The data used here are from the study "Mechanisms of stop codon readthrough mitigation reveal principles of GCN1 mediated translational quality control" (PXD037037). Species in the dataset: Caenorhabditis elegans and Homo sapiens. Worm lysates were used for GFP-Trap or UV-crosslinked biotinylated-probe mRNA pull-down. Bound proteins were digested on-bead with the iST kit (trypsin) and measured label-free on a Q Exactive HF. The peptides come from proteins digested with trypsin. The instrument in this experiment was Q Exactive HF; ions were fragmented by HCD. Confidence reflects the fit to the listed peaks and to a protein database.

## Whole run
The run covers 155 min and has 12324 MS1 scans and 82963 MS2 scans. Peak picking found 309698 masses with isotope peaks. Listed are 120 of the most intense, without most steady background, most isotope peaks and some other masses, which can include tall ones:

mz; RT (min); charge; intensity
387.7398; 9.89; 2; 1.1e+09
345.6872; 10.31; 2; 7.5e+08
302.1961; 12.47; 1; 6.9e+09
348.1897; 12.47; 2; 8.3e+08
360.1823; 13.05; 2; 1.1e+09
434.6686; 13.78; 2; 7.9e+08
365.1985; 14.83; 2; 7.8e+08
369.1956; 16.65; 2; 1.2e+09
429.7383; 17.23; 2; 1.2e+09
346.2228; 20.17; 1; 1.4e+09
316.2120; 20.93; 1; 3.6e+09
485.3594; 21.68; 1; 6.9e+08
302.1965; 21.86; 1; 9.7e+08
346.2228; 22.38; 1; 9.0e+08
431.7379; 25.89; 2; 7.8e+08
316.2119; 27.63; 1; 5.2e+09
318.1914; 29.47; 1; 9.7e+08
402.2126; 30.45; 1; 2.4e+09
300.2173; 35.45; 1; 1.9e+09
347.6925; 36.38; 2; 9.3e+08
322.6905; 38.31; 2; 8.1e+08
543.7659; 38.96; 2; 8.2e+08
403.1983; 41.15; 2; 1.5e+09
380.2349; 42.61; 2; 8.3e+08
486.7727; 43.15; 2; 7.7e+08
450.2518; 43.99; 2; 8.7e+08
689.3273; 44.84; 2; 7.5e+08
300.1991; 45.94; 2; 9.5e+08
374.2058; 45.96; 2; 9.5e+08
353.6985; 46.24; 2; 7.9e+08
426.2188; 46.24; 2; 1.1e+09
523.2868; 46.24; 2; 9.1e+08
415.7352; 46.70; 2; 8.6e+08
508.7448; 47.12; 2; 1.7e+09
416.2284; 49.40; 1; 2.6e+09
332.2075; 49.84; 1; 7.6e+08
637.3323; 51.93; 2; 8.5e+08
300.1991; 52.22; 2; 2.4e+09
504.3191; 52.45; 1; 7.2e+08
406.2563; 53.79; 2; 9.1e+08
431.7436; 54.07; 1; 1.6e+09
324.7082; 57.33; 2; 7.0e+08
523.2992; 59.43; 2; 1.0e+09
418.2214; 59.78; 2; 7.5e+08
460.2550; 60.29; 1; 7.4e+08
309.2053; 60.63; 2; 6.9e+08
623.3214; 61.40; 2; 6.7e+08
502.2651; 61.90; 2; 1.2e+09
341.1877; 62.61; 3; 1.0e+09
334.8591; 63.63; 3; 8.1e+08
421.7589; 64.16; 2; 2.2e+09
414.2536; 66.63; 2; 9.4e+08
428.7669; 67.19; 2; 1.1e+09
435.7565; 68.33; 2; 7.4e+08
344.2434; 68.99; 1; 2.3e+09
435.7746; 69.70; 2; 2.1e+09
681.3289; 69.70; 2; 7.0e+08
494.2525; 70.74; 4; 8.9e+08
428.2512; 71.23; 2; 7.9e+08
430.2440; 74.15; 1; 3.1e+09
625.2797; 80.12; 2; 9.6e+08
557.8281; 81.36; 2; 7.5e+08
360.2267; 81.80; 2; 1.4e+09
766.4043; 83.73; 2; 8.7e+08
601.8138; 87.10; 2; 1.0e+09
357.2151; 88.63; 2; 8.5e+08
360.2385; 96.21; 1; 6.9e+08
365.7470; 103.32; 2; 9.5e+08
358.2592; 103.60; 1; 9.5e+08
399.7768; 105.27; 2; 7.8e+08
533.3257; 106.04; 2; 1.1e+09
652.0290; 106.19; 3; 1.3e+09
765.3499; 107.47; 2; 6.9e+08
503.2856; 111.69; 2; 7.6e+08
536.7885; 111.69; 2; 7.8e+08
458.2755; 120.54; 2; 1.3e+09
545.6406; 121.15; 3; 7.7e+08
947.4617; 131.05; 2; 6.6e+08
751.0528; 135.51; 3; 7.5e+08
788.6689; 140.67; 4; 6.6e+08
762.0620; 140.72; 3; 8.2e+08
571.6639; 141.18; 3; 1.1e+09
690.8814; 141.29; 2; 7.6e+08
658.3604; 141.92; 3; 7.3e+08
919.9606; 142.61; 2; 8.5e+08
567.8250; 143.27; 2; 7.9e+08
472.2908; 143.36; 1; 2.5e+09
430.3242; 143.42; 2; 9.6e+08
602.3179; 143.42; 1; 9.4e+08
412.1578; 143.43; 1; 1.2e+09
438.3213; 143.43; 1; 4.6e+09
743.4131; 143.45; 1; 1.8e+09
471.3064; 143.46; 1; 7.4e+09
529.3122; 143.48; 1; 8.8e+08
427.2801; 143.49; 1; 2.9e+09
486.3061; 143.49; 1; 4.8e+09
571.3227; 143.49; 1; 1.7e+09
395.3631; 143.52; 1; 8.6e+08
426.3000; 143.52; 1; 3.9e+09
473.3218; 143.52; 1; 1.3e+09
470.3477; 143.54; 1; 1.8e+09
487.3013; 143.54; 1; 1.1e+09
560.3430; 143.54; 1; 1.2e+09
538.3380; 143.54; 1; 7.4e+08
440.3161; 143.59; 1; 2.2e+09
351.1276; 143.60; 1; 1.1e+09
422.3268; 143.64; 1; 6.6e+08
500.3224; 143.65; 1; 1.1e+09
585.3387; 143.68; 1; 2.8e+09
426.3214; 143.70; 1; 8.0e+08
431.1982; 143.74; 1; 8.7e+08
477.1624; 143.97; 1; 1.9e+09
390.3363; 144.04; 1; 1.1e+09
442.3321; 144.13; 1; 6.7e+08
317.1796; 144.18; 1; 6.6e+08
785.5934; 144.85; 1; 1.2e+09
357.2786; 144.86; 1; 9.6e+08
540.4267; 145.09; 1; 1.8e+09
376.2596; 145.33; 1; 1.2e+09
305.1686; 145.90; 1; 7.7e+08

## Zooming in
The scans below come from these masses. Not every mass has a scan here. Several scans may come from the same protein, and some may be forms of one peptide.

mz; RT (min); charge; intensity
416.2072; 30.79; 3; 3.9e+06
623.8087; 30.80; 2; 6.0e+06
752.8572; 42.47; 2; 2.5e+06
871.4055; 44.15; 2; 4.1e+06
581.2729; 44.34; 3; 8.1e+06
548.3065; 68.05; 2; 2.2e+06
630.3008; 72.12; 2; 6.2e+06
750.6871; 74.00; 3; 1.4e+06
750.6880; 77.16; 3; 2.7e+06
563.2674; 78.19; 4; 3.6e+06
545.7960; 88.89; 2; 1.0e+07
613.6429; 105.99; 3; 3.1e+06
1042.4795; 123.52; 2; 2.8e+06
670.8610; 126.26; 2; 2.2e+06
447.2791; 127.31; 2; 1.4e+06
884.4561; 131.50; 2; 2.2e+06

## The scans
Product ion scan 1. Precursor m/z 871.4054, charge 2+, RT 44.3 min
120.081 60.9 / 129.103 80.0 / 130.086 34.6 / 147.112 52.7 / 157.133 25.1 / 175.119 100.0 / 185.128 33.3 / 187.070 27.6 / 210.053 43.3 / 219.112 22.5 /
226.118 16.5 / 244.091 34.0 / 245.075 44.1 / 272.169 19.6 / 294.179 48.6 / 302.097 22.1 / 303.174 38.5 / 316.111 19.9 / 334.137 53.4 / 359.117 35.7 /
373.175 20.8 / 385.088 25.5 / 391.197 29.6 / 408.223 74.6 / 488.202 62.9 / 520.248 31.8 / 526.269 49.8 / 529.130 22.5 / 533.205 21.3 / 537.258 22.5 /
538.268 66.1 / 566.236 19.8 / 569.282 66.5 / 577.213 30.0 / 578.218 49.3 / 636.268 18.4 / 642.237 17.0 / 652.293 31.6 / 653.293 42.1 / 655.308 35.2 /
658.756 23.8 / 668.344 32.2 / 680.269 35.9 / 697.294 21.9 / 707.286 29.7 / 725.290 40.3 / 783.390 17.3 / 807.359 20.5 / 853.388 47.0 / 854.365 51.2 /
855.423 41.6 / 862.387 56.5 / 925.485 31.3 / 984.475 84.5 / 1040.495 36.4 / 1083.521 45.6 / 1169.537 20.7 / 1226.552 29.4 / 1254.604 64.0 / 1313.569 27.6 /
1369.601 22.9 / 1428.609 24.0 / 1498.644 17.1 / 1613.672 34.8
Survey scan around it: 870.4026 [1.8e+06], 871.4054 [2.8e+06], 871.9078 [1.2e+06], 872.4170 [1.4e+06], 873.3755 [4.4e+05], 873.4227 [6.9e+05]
Peaks accounted for:
175.119 → y1
303.174 → y2
569.282 → y4
668.344 → y5
925.485 → y8
1040.495 → y9
1169.537 → y10
1226.552 → y11
1428.609 → y13
185.128 → b2
157.133 → a2
862.387 → precursor-H2O(2+)
302.097 → int GED
316.111 → int AED
359.117 → int GEDG
Best hit: LAEDSGEDGSIVHEQR
Probability correct: 99%
Source protein: Structural maintenance of chromosomes protein 5 (smc-5, Q18237)
Probably co-isolated: KDEDGNVESIEHVDR (2+, m/z 871.40): y4 526.269, y5 655.308, y7 855.423, y11 1254.604

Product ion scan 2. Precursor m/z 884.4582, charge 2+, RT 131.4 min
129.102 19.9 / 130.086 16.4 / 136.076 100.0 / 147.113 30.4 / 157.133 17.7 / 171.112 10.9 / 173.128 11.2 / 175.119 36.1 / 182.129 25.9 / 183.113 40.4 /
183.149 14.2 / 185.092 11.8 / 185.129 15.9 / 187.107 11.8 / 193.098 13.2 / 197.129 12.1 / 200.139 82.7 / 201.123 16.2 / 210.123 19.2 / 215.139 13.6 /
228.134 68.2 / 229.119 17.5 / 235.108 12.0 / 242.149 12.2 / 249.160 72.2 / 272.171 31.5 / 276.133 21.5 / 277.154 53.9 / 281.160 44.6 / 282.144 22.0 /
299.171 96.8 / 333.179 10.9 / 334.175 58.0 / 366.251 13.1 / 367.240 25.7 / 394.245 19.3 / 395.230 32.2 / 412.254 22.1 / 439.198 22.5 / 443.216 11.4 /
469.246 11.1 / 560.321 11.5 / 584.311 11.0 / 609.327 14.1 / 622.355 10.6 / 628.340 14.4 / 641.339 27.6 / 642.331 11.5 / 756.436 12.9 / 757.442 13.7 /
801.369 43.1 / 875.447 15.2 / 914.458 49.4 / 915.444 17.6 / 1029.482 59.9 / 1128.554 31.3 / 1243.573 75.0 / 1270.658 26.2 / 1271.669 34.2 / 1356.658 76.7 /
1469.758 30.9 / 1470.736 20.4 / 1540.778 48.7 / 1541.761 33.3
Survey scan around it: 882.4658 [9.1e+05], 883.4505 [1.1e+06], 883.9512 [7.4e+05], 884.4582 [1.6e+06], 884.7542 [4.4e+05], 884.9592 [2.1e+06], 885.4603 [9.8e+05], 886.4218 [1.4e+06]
Peaks accounted for:
175.119 → y1
272.171 → y2
584.311 → y5
641.339 → y6
801.369 → y7
914.458 → y8
1029.482 → y9
1128.554 → y10
1243.573 → y11
1356.658 → y12
1469.758 → y13
1540.778 → y14
228.134 → b2
299.171 → b3
412.254 → b4
469.246 → y4-H2O
210.123 → b2-H2O
281.160 → b3-H2O
282.144 → b3-NH3
394.245 → b4-H2O
395.230 → b4-NH3
622.355 → b6-H2O
200.139 → a2
875.447 → precursor-H2O(2+)
157.133 → int AI-CO
171.112 → int VA
185.092 → int PS
185.129 → int AI
201.123 → int LD-CO
229.119 → int LD
443.216 → int LDVD
Best hit: QVAILDVDIC(cam)GPSQPR
Probability correct: 99%
Source protein: Cytosolic Fe-S cluster assembly factor NUBP1 homolog (nubp-1, Q93459)

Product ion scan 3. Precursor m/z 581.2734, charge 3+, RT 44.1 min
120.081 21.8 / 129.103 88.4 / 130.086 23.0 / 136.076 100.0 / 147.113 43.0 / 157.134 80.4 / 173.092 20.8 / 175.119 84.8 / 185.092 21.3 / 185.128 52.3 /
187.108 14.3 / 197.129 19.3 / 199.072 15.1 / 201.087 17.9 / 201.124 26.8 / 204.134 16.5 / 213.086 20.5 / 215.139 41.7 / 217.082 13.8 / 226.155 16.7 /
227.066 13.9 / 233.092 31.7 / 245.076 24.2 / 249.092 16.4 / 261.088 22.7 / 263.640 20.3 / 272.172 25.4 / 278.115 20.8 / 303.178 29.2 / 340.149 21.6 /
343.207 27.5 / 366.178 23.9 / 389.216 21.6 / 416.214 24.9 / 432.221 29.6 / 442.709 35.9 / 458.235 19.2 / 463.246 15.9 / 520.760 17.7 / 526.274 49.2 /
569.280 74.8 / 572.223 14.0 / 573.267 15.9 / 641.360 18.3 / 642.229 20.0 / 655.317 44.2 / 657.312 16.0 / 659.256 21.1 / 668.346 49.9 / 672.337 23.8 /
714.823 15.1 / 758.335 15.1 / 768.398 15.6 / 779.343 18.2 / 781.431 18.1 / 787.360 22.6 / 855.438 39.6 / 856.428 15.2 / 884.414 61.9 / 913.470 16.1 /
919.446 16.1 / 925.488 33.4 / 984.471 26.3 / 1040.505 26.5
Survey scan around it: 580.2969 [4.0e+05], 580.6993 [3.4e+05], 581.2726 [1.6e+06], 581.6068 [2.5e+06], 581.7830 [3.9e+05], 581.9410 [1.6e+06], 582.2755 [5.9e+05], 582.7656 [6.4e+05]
Same neutral mass as scan 1, in a different charge state and at about the same time. Recurring here: scan 1's b2, y1, y2, y4, y5, y8 and y9.
Peaks accounted for:
175.119 → y1
303.178 → y2
432.221 → y3
569.280 → y4
668.346 → y5
781.431 → y6
925.488 → y8
463.246 → y8(2+)
1040.505 → y9
520.760 → y9(2+)
657.312 → y12(2+)
714.823 → y13(2+)
779.343 → y14(2+)
185.128 → b2
157.134 → a2
366.178 → int VHE
Best hit: LAEDSGEDGSIVHEQR
Probability correct: 99%
Source protein: Structural maintenance of chromosomes protein 5 (smc-5, Q18237)

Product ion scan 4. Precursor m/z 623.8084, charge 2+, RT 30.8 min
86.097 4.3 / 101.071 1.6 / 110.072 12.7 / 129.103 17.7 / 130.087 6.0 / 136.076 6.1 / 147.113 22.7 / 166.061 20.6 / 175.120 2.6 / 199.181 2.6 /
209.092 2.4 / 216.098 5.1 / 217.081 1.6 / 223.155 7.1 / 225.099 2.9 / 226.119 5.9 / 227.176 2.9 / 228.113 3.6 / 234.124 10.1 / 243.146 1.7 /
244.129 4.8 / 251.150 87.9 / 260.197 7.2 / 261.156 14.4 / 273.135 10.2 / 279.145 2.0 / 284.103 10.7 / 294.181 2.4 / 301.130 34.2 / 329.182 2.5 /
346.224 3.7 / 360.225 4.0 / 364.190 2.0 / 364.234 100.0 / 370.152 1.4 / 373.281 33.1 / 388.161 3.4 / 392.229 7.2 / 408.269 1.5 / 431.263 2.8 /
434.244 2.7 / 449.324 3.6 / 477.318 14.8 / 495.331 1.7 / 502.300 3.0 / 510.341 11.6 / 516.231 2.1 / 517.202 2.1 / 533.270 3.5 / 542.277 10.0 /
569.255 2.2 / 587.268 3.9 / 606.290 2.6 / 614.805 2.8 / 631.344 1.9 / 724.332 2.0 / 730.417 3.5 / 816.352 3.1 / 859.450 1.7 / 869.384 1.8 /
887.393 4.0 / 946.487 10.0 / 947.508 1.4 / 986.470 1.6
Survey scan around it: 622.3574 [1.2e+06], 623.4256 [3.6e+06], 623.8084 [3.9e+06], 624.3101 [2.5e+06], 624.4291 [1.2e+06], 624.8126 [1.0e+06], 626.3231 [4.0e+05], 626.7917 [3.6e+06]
Peaks accounted for:
147.113 → y1
261.156 → y2
360.225 → y3
431.263 → y4
502.300 → y5
631.344 → y6
730.417 → y7
859.450 → y8
946.487 → y9
542.277 → y10(2+)
301.130 → b2
388.161 → b3
517.202 → b4
816.352 → b7
887.393 → b8
986.470 → b9
129.103 → y1-H2O
130.087 → y1-NH3
243.146 → y2-H2O
244.129 → y2-NH3
533.270 → y10-H2O(2+)
370.152 → b3-H2O
869.384 → b8-H2O
273.135 → a2
614.805 → precursor-H2O(2+)
110.072 → imm H
136.076 → imm Y
Best hit: YHSEVEAAVNK
Probability correct: 99%
Source protein: Ferritin (ftn-2, Q9TYS3)

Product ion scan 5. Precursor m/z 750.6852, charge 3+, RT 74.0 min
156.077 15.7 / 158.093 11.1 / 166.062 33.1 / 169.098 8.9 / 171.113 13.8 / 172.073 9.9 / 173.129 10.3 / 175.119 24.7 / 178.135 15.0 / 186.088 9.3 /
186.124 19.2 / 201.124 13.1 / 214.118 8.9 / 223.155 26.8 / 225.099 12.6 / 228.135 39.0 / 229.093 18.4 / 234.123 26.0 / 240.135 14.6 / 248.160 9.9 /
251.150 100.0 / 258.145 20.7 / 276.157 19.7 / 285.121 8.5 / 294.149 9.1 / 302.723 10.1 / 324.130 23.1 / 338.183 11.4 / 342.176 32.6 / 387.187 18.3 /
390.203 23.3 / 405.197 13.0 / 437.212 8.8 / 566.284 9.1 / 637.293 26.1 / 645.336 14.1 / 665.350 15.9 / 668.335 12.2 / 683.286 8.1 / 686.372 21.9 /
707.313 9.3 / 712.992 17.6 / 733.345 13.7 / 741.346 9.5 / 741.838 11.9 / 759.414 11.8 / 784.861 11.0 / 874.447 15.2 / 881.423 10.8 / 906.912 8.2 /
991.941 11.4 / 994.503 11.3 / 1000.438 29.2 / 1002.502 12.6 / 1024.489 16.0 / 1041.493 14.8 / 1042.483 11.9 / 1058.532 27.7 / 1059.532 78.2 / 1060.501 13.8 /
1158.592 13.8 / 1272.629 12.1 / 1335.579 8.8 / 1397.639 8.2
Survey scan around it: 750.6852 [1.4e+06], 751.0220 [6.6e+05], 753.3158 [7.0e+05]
Peaks accounted for:
276.157 → y2
405.197 → y3
665.350 → y5
881.423 → y7
994.503 → y8
566.284 → y9(2+)
784.861 → y13(2+)
1000.438 → y18(2+)
712.992 → y19(3+)
251.150 → b2
338.183 → b3
258.145 → y2-H2O
387.187 → y3-H2O
991.941 → y18-NH3(2+)
223.155 → a2
324.130 → int DAH
390.203 → int FIE
437.212 → int DAHL
Best hit: LHSTAGN(deam)HNDAHLTDFIEEK
Probability correct: 70%
Other candidates: LHSTAGNHN(deam)DAHLTDFIEEK 15%; other 15%
Positional isomers that this scan does not fully resolve.
Source protein: Ferritin (ftn-2, Q9TYS3)

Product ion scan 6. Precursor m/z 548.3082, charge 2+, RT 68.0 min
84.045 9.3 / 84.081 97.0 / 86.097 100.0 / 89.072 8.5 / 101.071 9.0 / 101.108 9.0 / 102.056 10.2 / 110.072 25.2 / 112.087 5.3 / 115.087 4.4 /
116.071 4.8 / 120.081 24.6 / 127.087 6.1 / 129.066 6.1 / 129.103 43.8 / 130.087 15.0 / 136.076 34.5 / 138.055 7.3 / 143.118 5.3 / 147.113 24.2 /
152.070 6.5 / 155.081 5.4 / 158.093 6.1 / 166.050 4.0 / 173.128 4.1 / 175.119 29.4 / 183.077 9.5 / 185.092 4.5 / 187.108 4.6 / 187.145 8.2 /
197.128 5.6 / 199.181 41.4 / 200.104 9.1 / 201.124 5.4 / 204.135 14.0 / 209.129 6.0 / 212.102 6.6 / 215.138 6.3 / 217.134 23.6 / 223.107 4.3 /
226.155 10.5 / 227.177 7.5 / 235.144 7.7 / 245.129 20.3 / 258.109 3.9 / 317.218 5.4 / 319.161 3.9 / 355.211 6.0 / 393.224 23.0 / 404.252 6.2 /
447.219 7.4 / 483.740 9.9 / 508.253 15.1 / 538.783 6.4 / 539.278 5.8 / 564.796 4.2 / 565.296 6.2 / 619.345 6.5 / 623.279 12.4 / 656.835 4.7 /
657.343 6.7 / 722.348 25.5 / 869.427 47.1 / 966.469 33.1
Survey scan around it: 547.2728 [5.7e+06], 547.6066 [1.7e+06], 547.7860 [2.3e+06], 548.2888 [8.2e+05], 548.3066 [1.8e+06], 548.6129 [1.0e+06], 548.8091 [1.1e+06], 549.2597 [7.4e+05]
Peaks accounted for:
147.113 → y1
317.218 → y3
404.252 → y4
619.345 → y6
869.427 → y8
227.177 → b2
129.103 → y1-H2O
130.087 → y1-NH3
199.181 → a2
84.081 → imm K-NH3
86.097 → imm L/I
101.108 → imm K
136.076 → imm Y
Best hit: LISYTNSGLK
Probability correct: 98%
Source protein: Protein kinase domain-containing protein (CELE_F14B8.5, Q3HKC5)

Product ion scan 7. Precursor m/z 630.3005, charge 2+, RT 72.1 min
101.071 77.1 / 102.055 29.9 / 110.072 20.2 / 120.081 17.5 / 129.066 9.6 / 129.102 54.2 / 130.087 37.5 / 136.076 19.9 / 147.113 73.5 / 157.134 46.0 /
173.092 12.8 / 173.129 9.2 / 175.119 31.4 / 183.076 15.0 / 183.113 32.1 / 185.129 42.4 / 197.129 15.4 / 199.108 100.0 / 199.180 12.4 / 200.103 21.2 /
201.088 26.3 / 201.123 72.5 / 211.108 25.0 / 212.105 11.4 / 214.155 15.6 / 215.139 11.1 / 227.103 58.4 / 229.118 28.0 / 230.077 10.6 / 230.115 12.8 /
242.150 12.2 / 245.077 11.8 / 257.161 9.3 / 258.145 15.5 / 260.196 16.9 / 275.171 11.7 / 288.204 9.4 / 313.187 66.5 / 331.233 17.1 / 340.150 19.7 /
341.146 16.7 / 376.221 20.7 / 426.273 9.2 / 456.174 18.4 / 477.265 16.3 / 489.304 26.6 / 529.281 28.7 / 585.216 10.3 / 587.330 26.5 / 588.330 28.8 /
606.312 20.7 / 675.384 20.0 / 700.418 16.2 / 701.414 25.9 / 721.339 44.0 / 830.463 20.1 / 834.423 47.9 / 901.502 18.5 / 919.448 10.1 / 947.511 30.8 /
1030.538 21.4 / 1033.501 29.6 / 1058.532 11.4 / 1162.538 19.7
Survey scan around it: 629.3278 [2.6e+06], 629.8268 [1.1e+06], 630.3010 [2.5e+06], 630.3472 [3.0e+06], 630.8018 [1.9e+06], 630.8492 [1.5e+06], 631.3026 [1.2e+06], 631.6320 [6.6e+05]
Peaks accounted for:
147.113 → y1
260.196 → y2
331.233 → y3
489.304 → y5
675.384 → y6
919.448 → y8
1033.501 → y9
1162.538 → y10
227.103 → b2
341.146 → b3
456.174 → b4
585.216 → b5
129.102 → y1-H2O
130.087 → y1-NH3
199.108 → a2
212.105 → int GTA-H2O
230.115 → int GTA
102.055 → imm E
Best hit: PENDEWGTALK
Probability correct: 99%
Source protein: Ferritin (ftn-2, Q9TYS3)

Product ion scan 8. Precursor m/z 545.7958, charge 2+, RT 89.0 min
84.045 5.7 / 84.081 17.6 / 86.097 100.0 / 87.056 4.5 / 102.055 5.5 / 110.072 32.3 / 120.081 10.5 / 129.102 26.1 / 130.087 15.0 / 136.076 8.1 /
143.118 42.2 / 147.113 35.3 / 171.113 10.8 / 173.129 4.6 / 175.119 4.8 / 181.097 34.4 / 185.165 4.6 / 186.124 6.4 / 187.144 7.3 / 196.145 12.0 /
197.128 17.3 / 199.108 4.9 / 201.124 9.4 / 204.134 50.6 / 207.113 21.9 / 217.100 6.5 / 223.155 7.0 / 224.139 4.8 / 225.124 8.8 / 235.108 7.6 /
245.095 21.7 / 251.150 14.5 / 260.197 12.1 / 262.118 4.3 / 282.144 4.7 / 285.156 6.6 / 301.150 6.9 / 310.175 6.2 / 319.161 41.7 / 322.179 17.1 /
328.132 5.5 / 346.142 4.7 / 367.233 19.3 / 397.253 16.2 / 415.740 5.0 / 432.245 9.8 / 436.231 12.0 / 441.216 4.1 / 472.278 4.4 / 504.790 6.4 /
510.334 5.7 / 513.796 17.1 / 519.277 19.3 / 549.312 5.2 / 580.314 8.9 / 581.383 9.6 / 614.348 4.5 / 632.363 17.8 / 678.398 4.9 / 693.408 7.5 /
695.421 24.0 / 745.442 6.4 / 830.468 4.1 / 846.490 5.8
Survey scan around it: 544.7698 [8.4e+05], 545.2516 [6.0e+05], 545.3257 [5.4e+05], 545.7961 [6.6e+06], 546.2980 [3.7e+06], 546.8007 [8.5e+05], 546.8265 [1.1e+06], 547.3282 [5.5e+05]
Peaks accounted for: none made
Best hit: not identified

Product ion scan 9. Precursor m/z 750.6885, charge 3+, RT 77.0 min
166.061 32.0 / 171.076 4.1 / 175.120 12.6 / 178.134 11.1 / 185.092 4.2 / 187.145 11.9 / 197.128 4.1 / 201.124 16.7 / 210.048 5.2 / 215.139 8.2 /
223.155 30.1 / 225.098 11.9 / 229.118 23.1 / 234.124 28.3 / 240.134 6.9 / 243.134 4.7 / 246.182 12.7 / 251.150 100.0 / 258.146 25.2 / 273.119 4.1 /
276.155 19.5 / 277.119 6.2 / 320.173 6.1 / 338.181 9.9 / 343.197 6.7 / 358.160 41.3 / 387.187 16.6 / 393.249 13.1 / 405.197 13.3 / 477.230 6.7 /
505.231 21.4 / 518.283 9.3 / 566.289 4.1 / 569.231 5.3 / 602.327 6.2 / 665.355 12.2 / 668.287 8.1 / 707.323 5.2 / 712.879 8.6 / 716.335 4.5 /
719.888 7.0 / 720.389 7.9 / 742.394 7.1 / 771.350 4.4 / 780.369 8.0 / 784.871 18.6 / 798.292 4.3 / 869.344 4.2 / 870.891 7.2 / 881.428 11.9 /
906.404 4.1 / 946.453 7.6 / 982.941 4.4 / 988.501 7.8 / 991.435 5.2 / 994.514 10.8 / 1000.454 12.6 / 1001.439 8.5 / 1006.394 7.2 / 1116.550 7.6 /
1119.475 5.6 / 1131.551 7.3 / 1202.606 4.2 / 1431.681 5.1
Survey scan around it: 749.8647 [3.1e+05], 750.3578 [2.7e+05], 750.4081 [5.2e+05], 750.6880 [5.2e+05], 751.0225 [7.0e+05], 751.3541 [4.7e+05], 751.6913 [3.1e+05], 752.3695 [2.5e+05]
Peaks accounted for:
276.155 → y2
405.197 → y3
518.283 → y4
665.355 → y5
780.369 → y6
881.428 → y7
994.514 → y8
1131.551 → y9
566.289 → y9(2+)
1202.606 → y10
1431.681 → y12
716.335 → y12(2+)
784.871 → y13(2+)
870.891 → y15(2+)
906.404 → y16(2+)
1000.454 → y18(2+)
251.150 → b2
338.181 → b3
1119.475 → b11
258.146 → y2-H2O
387.187 → y3-H2O
707.323 → y12-H2O(2+)
991.435 → y18-H2O(2+)
320.173 → b3-H2O
223.155 → a2
187.145 → int LT-CO
197.128 → int LT-H2O
215.139 → int LT
225.098 → int HS
243.134 → int IE
505.231 → int DFIE
Best hit: LHSTAGN(deam)HNDAHLTDFIEEK
Probability correct: 95%
Source protein: Ferritin (ftn-2, Q9TYS3)

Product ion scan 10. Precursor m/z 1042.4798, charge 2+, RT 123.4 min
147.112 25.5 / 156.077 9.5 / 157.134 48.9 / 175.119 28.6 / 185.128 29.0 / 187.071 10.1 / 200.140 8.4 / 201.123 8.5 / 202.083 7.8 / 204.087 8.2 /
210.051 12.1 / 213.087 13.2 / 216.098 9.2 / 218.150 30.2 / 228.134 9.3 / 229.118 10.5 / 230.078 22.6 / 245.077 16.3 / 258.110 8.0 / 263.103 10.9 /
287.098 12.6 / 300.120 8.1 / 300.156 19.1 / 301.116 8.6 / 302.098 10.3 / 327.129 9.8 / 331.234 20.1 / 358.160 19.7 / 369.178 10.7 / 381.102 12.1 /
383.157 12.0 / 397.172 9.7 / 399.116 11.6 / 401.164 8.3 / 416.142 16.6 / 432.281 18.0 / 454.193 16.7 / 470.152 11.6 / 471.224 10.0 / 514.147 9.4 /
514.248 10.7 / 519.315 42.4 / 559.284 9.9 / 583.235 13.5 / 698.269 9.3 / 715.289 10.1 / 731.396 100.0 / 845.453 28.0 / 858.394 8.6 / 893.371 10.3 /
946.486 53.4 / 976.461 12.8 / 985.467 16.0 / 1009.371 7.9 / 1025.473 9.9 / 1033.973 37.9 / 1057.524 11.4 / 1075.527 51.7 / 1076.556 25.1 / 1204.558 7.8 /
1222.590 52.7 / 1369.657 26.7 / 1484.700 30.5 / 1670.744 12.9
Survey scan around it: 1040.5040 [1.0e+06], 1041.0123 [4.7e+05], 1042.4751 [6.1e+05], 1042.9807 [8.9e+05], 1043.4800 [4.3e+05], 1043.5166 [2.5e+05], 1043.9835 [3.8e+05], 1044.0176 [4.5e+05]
Peaks accounted for:
147.112 → y1
218.150 → y2
331.234 → y3
432.281 → y4
519.315 → y5
731.396 → y7
946.486 → y9
1075.527 → y10
1222.590 → y11
1369.657 → y12
1484.700 → y13
1670.744 → y15
185.128 → b2
300.156 → b3
471.224 → b5
715.289 → b7
200.140 → y2-H2O
201.123 → y2-NH3
1057.524 → y10-H2O
397.172 → b4-NH3
454.193 → b5-NH3
583.235 → b6-NH3
698.269 → b7-NH3
157.134 → a2
1033.973 → precursor-NH3(2+)
187.071 → int GE
202.083 → int DN-CO
213.087 → int PD
216.098 → int TN
229.118 → int LD
230.078 → int DN
245.077 → int ED
263.103 → int DF
287.098 → int DNG
300.120 → int PDS
301.116 → int NGE
302.098 → int GED
327.129 → int NPD
401.164 → int PDST
416.142 → int DNGE
514.248 → int PDSTL
Best hit: ALDNGEDFFETNPDSTLAK
Probability correct: 99%
Source protein: Cytosolic Fe-S cluster assembly factor NUBP1 homolog (nubp-1, Q93459)

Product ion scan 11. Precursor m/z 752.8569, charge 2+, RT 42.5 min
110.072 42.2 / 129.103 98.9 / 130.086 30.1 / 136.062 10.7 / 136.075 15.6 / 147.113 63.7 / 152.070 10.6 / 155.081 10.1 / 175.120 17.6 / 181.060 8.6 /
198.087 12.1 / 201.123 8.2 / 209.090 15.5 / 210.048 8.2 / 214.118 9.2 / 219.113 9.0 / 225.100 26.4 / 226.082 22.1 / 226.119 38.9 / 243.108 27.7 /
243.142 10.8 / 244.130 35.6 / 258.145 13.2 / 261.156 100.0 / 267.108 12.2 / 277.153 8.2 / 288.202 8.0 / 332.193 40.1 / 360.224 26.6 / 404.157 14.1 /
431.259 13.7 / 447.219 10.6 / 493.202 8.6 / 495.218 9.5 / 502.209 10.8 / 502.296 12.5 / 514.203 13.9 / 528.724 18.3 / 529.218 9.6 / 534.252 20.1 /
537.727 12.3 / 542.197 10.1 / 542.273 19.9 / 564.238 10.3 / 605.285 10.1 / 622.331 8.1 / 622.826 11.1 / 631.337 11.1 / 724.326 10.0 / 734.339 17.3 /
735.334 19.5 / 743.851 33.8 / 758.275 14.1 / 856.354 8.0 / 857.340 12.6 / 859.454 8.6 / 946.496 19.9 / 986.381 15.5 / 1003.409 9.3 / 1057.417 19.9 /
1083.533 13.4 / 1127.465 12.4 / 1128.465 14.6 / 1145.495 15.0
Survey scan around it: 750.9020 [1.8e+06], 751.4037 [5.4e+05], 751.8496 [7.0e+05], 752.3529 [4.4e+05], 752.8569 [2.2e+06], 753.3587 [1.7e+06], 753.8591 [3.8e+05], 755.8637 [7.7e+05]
Peaks accounted for: none made
Best hit: no peptide assigned

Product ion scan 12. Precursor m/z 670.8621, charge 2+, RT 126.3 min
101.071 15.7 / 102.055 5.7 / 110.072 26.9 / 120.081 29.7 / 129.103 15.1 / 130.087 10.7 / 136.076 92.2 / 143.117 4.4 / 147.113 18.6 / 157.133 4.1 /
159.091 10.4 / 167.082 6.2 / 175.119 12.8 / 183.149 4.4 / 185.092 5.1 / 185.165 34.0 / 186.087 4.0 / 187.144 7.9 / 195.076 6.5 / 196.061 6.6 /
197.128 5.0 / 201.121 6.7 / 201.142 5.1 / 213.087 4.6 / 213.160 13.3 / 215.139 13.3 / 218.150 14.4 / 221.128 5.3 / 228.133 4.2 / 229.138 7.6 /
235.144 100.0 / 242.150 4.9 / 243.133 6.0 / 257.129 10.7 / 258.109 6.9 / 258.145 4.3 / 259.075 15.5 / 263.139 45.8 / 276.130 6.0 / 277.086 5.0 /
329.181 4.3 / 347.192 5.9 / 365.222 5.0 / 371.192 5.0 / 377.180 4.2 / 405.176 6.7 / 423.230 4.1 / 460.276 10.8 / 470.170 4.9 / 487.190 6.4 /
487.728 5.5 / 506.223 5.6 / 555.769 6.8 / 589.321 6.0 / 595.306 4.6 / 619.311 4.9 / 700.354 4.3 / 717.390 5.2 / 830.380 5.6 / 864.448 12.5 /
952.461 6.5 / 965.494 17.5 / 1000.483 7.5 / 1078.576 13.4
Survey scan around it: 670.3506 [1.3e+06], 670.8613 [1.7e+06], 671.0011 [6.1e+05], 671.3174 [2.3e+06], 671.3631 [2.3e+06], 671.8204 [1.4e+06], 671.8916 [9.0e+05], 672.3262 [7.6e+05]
Peaks accounted for:
147.113 → y1
218.150 → y2
347.192 → y3
460.276 → y4
589.321 → y5
864.448 → y7
965.494 → y8
1078.576 → y9
263.139 → b2
129.103 → y1-H2O
130.087 → y1-NH3
201.121 → y2-NH3
329.181 → y3-H2O
700.354 → y6-NH3
235.144 → a2
185.165 → int VI-CO
187.144 → int IT-CO
197.128 → int IT-H2O
213.160 → int VI
215.139 → int IT
243.133 → int EL
258.109 → int QE
371.192 → int QEL
377.180 → int TFQ
405.176 → int FQE
506.223 → int TFQE
101.071 → imm Q
102.055 → imm E
120.081 → imm F
136.076 → imm Y
Best hit: YVITFQELEAK
Probability correct: 99%
Source protein: Putative thiosulfate sulfurtransferase mpst-1 (mpst-1, O17730)

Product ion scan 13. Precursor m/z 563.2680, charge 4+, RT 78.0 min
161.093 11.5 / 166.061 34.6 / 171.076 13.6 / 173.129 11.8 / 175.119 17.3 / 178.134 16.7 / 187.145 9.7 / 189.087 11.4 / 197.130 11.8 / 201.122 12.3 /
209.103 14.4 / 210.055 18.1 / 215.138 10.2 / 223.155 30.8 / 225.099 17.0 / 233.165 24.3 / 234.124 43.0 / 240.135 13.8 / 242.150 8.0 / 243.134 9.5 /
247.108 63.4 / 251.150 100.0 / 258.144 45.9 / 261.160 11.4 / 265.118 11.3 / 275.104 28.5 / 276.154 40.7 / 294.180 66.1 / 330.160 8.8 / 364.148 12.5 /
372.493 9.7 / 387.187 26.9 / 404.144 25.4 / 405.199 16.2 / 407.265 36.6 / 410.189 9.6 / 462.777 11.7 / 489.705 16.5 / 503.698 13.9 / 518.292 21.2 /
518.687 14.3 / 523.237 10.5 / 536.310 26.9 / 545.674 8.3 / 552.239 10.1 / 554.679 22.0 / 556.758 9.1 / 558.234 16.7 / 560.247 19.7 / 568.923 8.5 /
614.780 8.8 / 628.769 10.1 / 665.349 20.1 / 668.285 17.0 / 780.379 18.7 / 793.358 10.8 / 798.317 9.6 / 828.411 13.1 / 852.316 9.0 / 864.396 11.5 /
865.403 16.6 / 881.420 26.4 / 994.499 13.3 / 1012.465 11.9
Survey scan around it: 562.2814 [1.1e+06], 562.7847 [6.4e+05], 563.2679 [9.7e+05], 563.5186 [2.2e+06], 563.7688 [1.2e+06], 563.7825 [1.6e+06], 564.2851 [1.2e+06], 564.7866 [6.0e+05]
The same neutral mass as scan 9, in a different charge state. Shared peaks include that scan's b2, y2, y3, y4, y5, y6, y7 and y8.
Peaks accounted for:
276.154 → y2
405.199 → y3
518.292 → y4
665.349 → y5
780.379 → y6
881.420 → y7
994.499 → y8
251.150 → b2
410.189 → b8(2+)
560.247 → b11(2+)
628.769 → b12(2+)
793.358 → b15(2+)
258.144 → y2-H2O
387.187 → y3-H2O
864.396 → y7-NH3
223.155 → a2
364.148 → int TDF
Best hit: LHSTAGN(deam)HNDAHLTDFIEEK
Probability correct: 75%
Other candidates: LHSTAGNHN(deam)DAHLTDFIEEK 15%
Positional isomers that this scan does not fully resolve.
Source protein: Ferritin (ftn-2, Q9TYS3)

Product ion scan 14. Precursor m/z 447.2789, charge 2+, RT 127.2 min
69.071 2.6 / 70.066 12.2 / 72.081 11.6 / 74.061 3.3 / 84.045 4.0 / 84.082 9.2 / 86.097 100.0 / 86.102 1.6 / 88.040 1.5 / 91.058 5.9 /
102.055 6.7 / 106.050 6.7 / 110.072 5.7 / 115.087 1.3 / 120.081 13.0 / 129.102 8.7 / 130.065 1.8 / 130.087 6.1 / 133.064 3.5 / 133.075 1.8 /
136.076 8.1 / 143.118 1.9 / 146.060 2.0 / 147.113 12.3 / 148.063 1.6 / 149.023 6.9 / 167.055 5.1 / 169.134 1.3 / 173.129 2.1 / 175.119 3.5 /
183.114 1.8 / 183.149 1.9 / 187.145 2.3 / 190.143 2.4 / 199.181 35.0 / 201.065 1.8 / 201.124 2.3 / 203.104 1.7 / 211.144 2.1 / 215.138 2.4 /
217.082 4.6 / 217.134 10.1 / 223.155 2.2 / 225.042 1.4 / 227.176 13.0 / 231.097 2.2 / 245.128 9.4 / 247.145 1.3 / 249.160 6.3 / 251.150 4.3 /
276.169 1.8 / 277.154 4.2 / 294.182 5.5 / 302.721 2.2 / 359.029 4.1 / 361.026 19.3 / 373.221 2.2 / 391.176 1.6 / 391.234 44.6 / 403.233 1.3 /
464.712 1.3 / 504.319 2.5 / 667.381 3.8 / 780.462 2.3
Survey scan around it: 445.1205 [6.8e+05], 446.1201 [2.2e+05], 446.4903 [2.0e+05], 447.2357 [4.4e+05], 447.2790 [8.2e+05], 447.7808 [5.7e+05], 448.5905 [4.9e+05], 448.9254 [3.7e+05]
Peaks accounted for:
147.113 → y1
294.182 → y2
391.234 → y3
504.319 → y4
667.381 → y5
780.462 → y6
227.176 → b2
129.102 → y1-H2O
130.087 → y1-NH3
276.169 → y2-H2O
277.154 → y2-NH3
373.221 → y3-H2O
199.181 → a2
183.149 → int IP-CO
211.144 → int IP
217.134 → int PF-CO
245.128 → int PF
70.066 → imm P
84.082 → imm K-NH3
86.097 → imm L/I
120.081 → imm F
136.076 → imm Y
Best hit: ILYIPFK
Probability correct: 99%
Source protein: DNA/pantothenate metabolism flavoprotein C-terminal domain-containing protein (CELE_Y71H2AM.6, Q9BL36)

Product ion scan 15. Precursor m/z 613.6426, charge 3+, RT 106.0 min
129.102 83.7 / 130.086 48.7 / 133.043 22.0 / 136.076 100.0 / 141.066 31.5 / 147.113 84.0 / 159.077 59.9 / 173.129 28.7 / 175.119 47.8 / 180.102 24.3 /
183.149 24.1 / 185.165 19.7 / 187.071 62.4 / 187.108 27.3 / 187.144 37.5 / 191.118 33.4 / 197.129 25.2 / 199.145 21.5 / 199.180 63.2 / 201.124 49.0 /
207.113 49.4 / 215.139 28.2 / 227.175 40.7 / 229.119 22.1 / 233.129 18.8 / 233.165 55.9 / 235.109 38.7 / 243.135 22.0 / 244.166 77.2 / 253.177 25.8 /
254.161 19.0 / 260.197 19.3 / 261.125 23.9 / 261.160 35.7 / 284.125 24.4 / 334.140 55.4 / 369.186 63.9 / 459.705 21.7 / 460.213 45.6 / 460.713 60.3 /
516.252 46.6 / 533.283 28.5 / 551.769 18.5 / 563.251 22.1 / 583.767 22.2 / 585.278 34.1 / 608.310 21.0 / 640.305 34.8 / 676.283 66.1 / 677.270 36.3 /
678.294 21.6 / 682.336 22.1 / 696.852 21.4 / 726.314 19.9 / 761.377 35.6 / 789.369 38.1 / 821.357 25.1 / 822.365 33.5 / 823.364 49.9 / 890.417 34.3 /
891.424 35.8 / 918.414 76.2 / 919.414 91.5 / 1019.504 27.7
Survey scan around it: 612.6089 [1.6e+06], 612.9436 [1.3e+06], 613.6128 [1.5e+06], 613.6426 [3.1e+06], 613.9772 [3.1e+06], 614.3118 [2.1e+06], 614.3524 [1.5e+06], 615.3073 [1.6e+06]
Peaks accounted for:
147.113 → y1
244.166 → y2
191.118 → y3(2+)
583.767 → y10(2+)
640.305 → y11(2+)
696.852 → y12(2+)
187.071 → b2
334.140 → b3
129.102 → y1-H2O
130.086 → y1-NH3
551.769 → y10-CH4SO(2+)
608.310 → y11-CH4SO(2+)
789.369 → b14-H2O(2+)
159.077 → a2
Best hit: GEFIILM(ox)DADLSHHPK
Probability correct: 99%
Source protein: Dolichol-phosphate mannosyltransferase subunit 1 (dpm-1, Q9TYJ7)

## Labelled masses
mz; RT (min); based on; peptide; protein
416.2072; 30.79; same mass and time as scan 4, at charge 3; YHSEVEAAVNK; ftn-2
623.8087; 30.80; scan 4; YHSEVEAAVNK; ftn-2
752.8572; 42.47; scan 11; unlabelled; -
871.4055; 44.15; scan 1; LAEDSGEDGSIVHEQR; smc-5
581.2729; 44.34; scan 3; LAEDSGEDGSIVHEQR; smc-5
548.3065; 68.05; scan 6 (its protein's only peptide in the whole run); LISYTNSGLK; Protein kinase domain-containing protein (Q3HKC5) (rests on one peptide)
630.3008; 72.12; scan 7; PENDEWGTALK; ftn-2
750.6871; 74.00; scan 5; LHSTAGN(deam)HNDAHLTDFIEEK (site uncertain); ftn-2
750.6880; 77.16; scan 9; LHSTAGN(deam)HNDAHLTDFIEEK; ftn-2
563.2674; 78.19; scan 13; LHSTAGN(deam)HNDAHLTDFIEEK (site uncertain); ftn-2
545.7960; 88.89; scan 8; unlabelled; -
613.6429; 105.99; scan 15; GEFIILM(ox)DADLSHHPK; dpm-1
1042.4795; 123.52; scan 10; ALDNGEDFFETNPDSTLAK; nubp-1
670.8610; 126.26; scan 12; YVITFQELEAK; mpst-1
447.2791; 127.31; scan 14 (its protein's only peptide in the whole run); ILYIPFK; DNA/pantothenate metabolism flavoprotein C-terminal domain-containing protein (Q9BL36) (rests on one peptide)
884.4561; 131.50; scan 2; QVAILDVDIC(cam)GPSQPR; nubp-1

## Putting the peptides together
- Scans 2 and 10: 2 peptides of Cytosolic Fe-S cluster assembly factor NUBP1 homolog (nubp-1, Q93459). These scans cover residues 90-105 and 281-299 of its 313 residues.
- Scans 4, 5, 7, 9 and 13: 3 peptides of Ferritin (ftn-2, Q9TYS3). These scans cover residues 8-18, 84-94 and 113-132 of its 170 residues.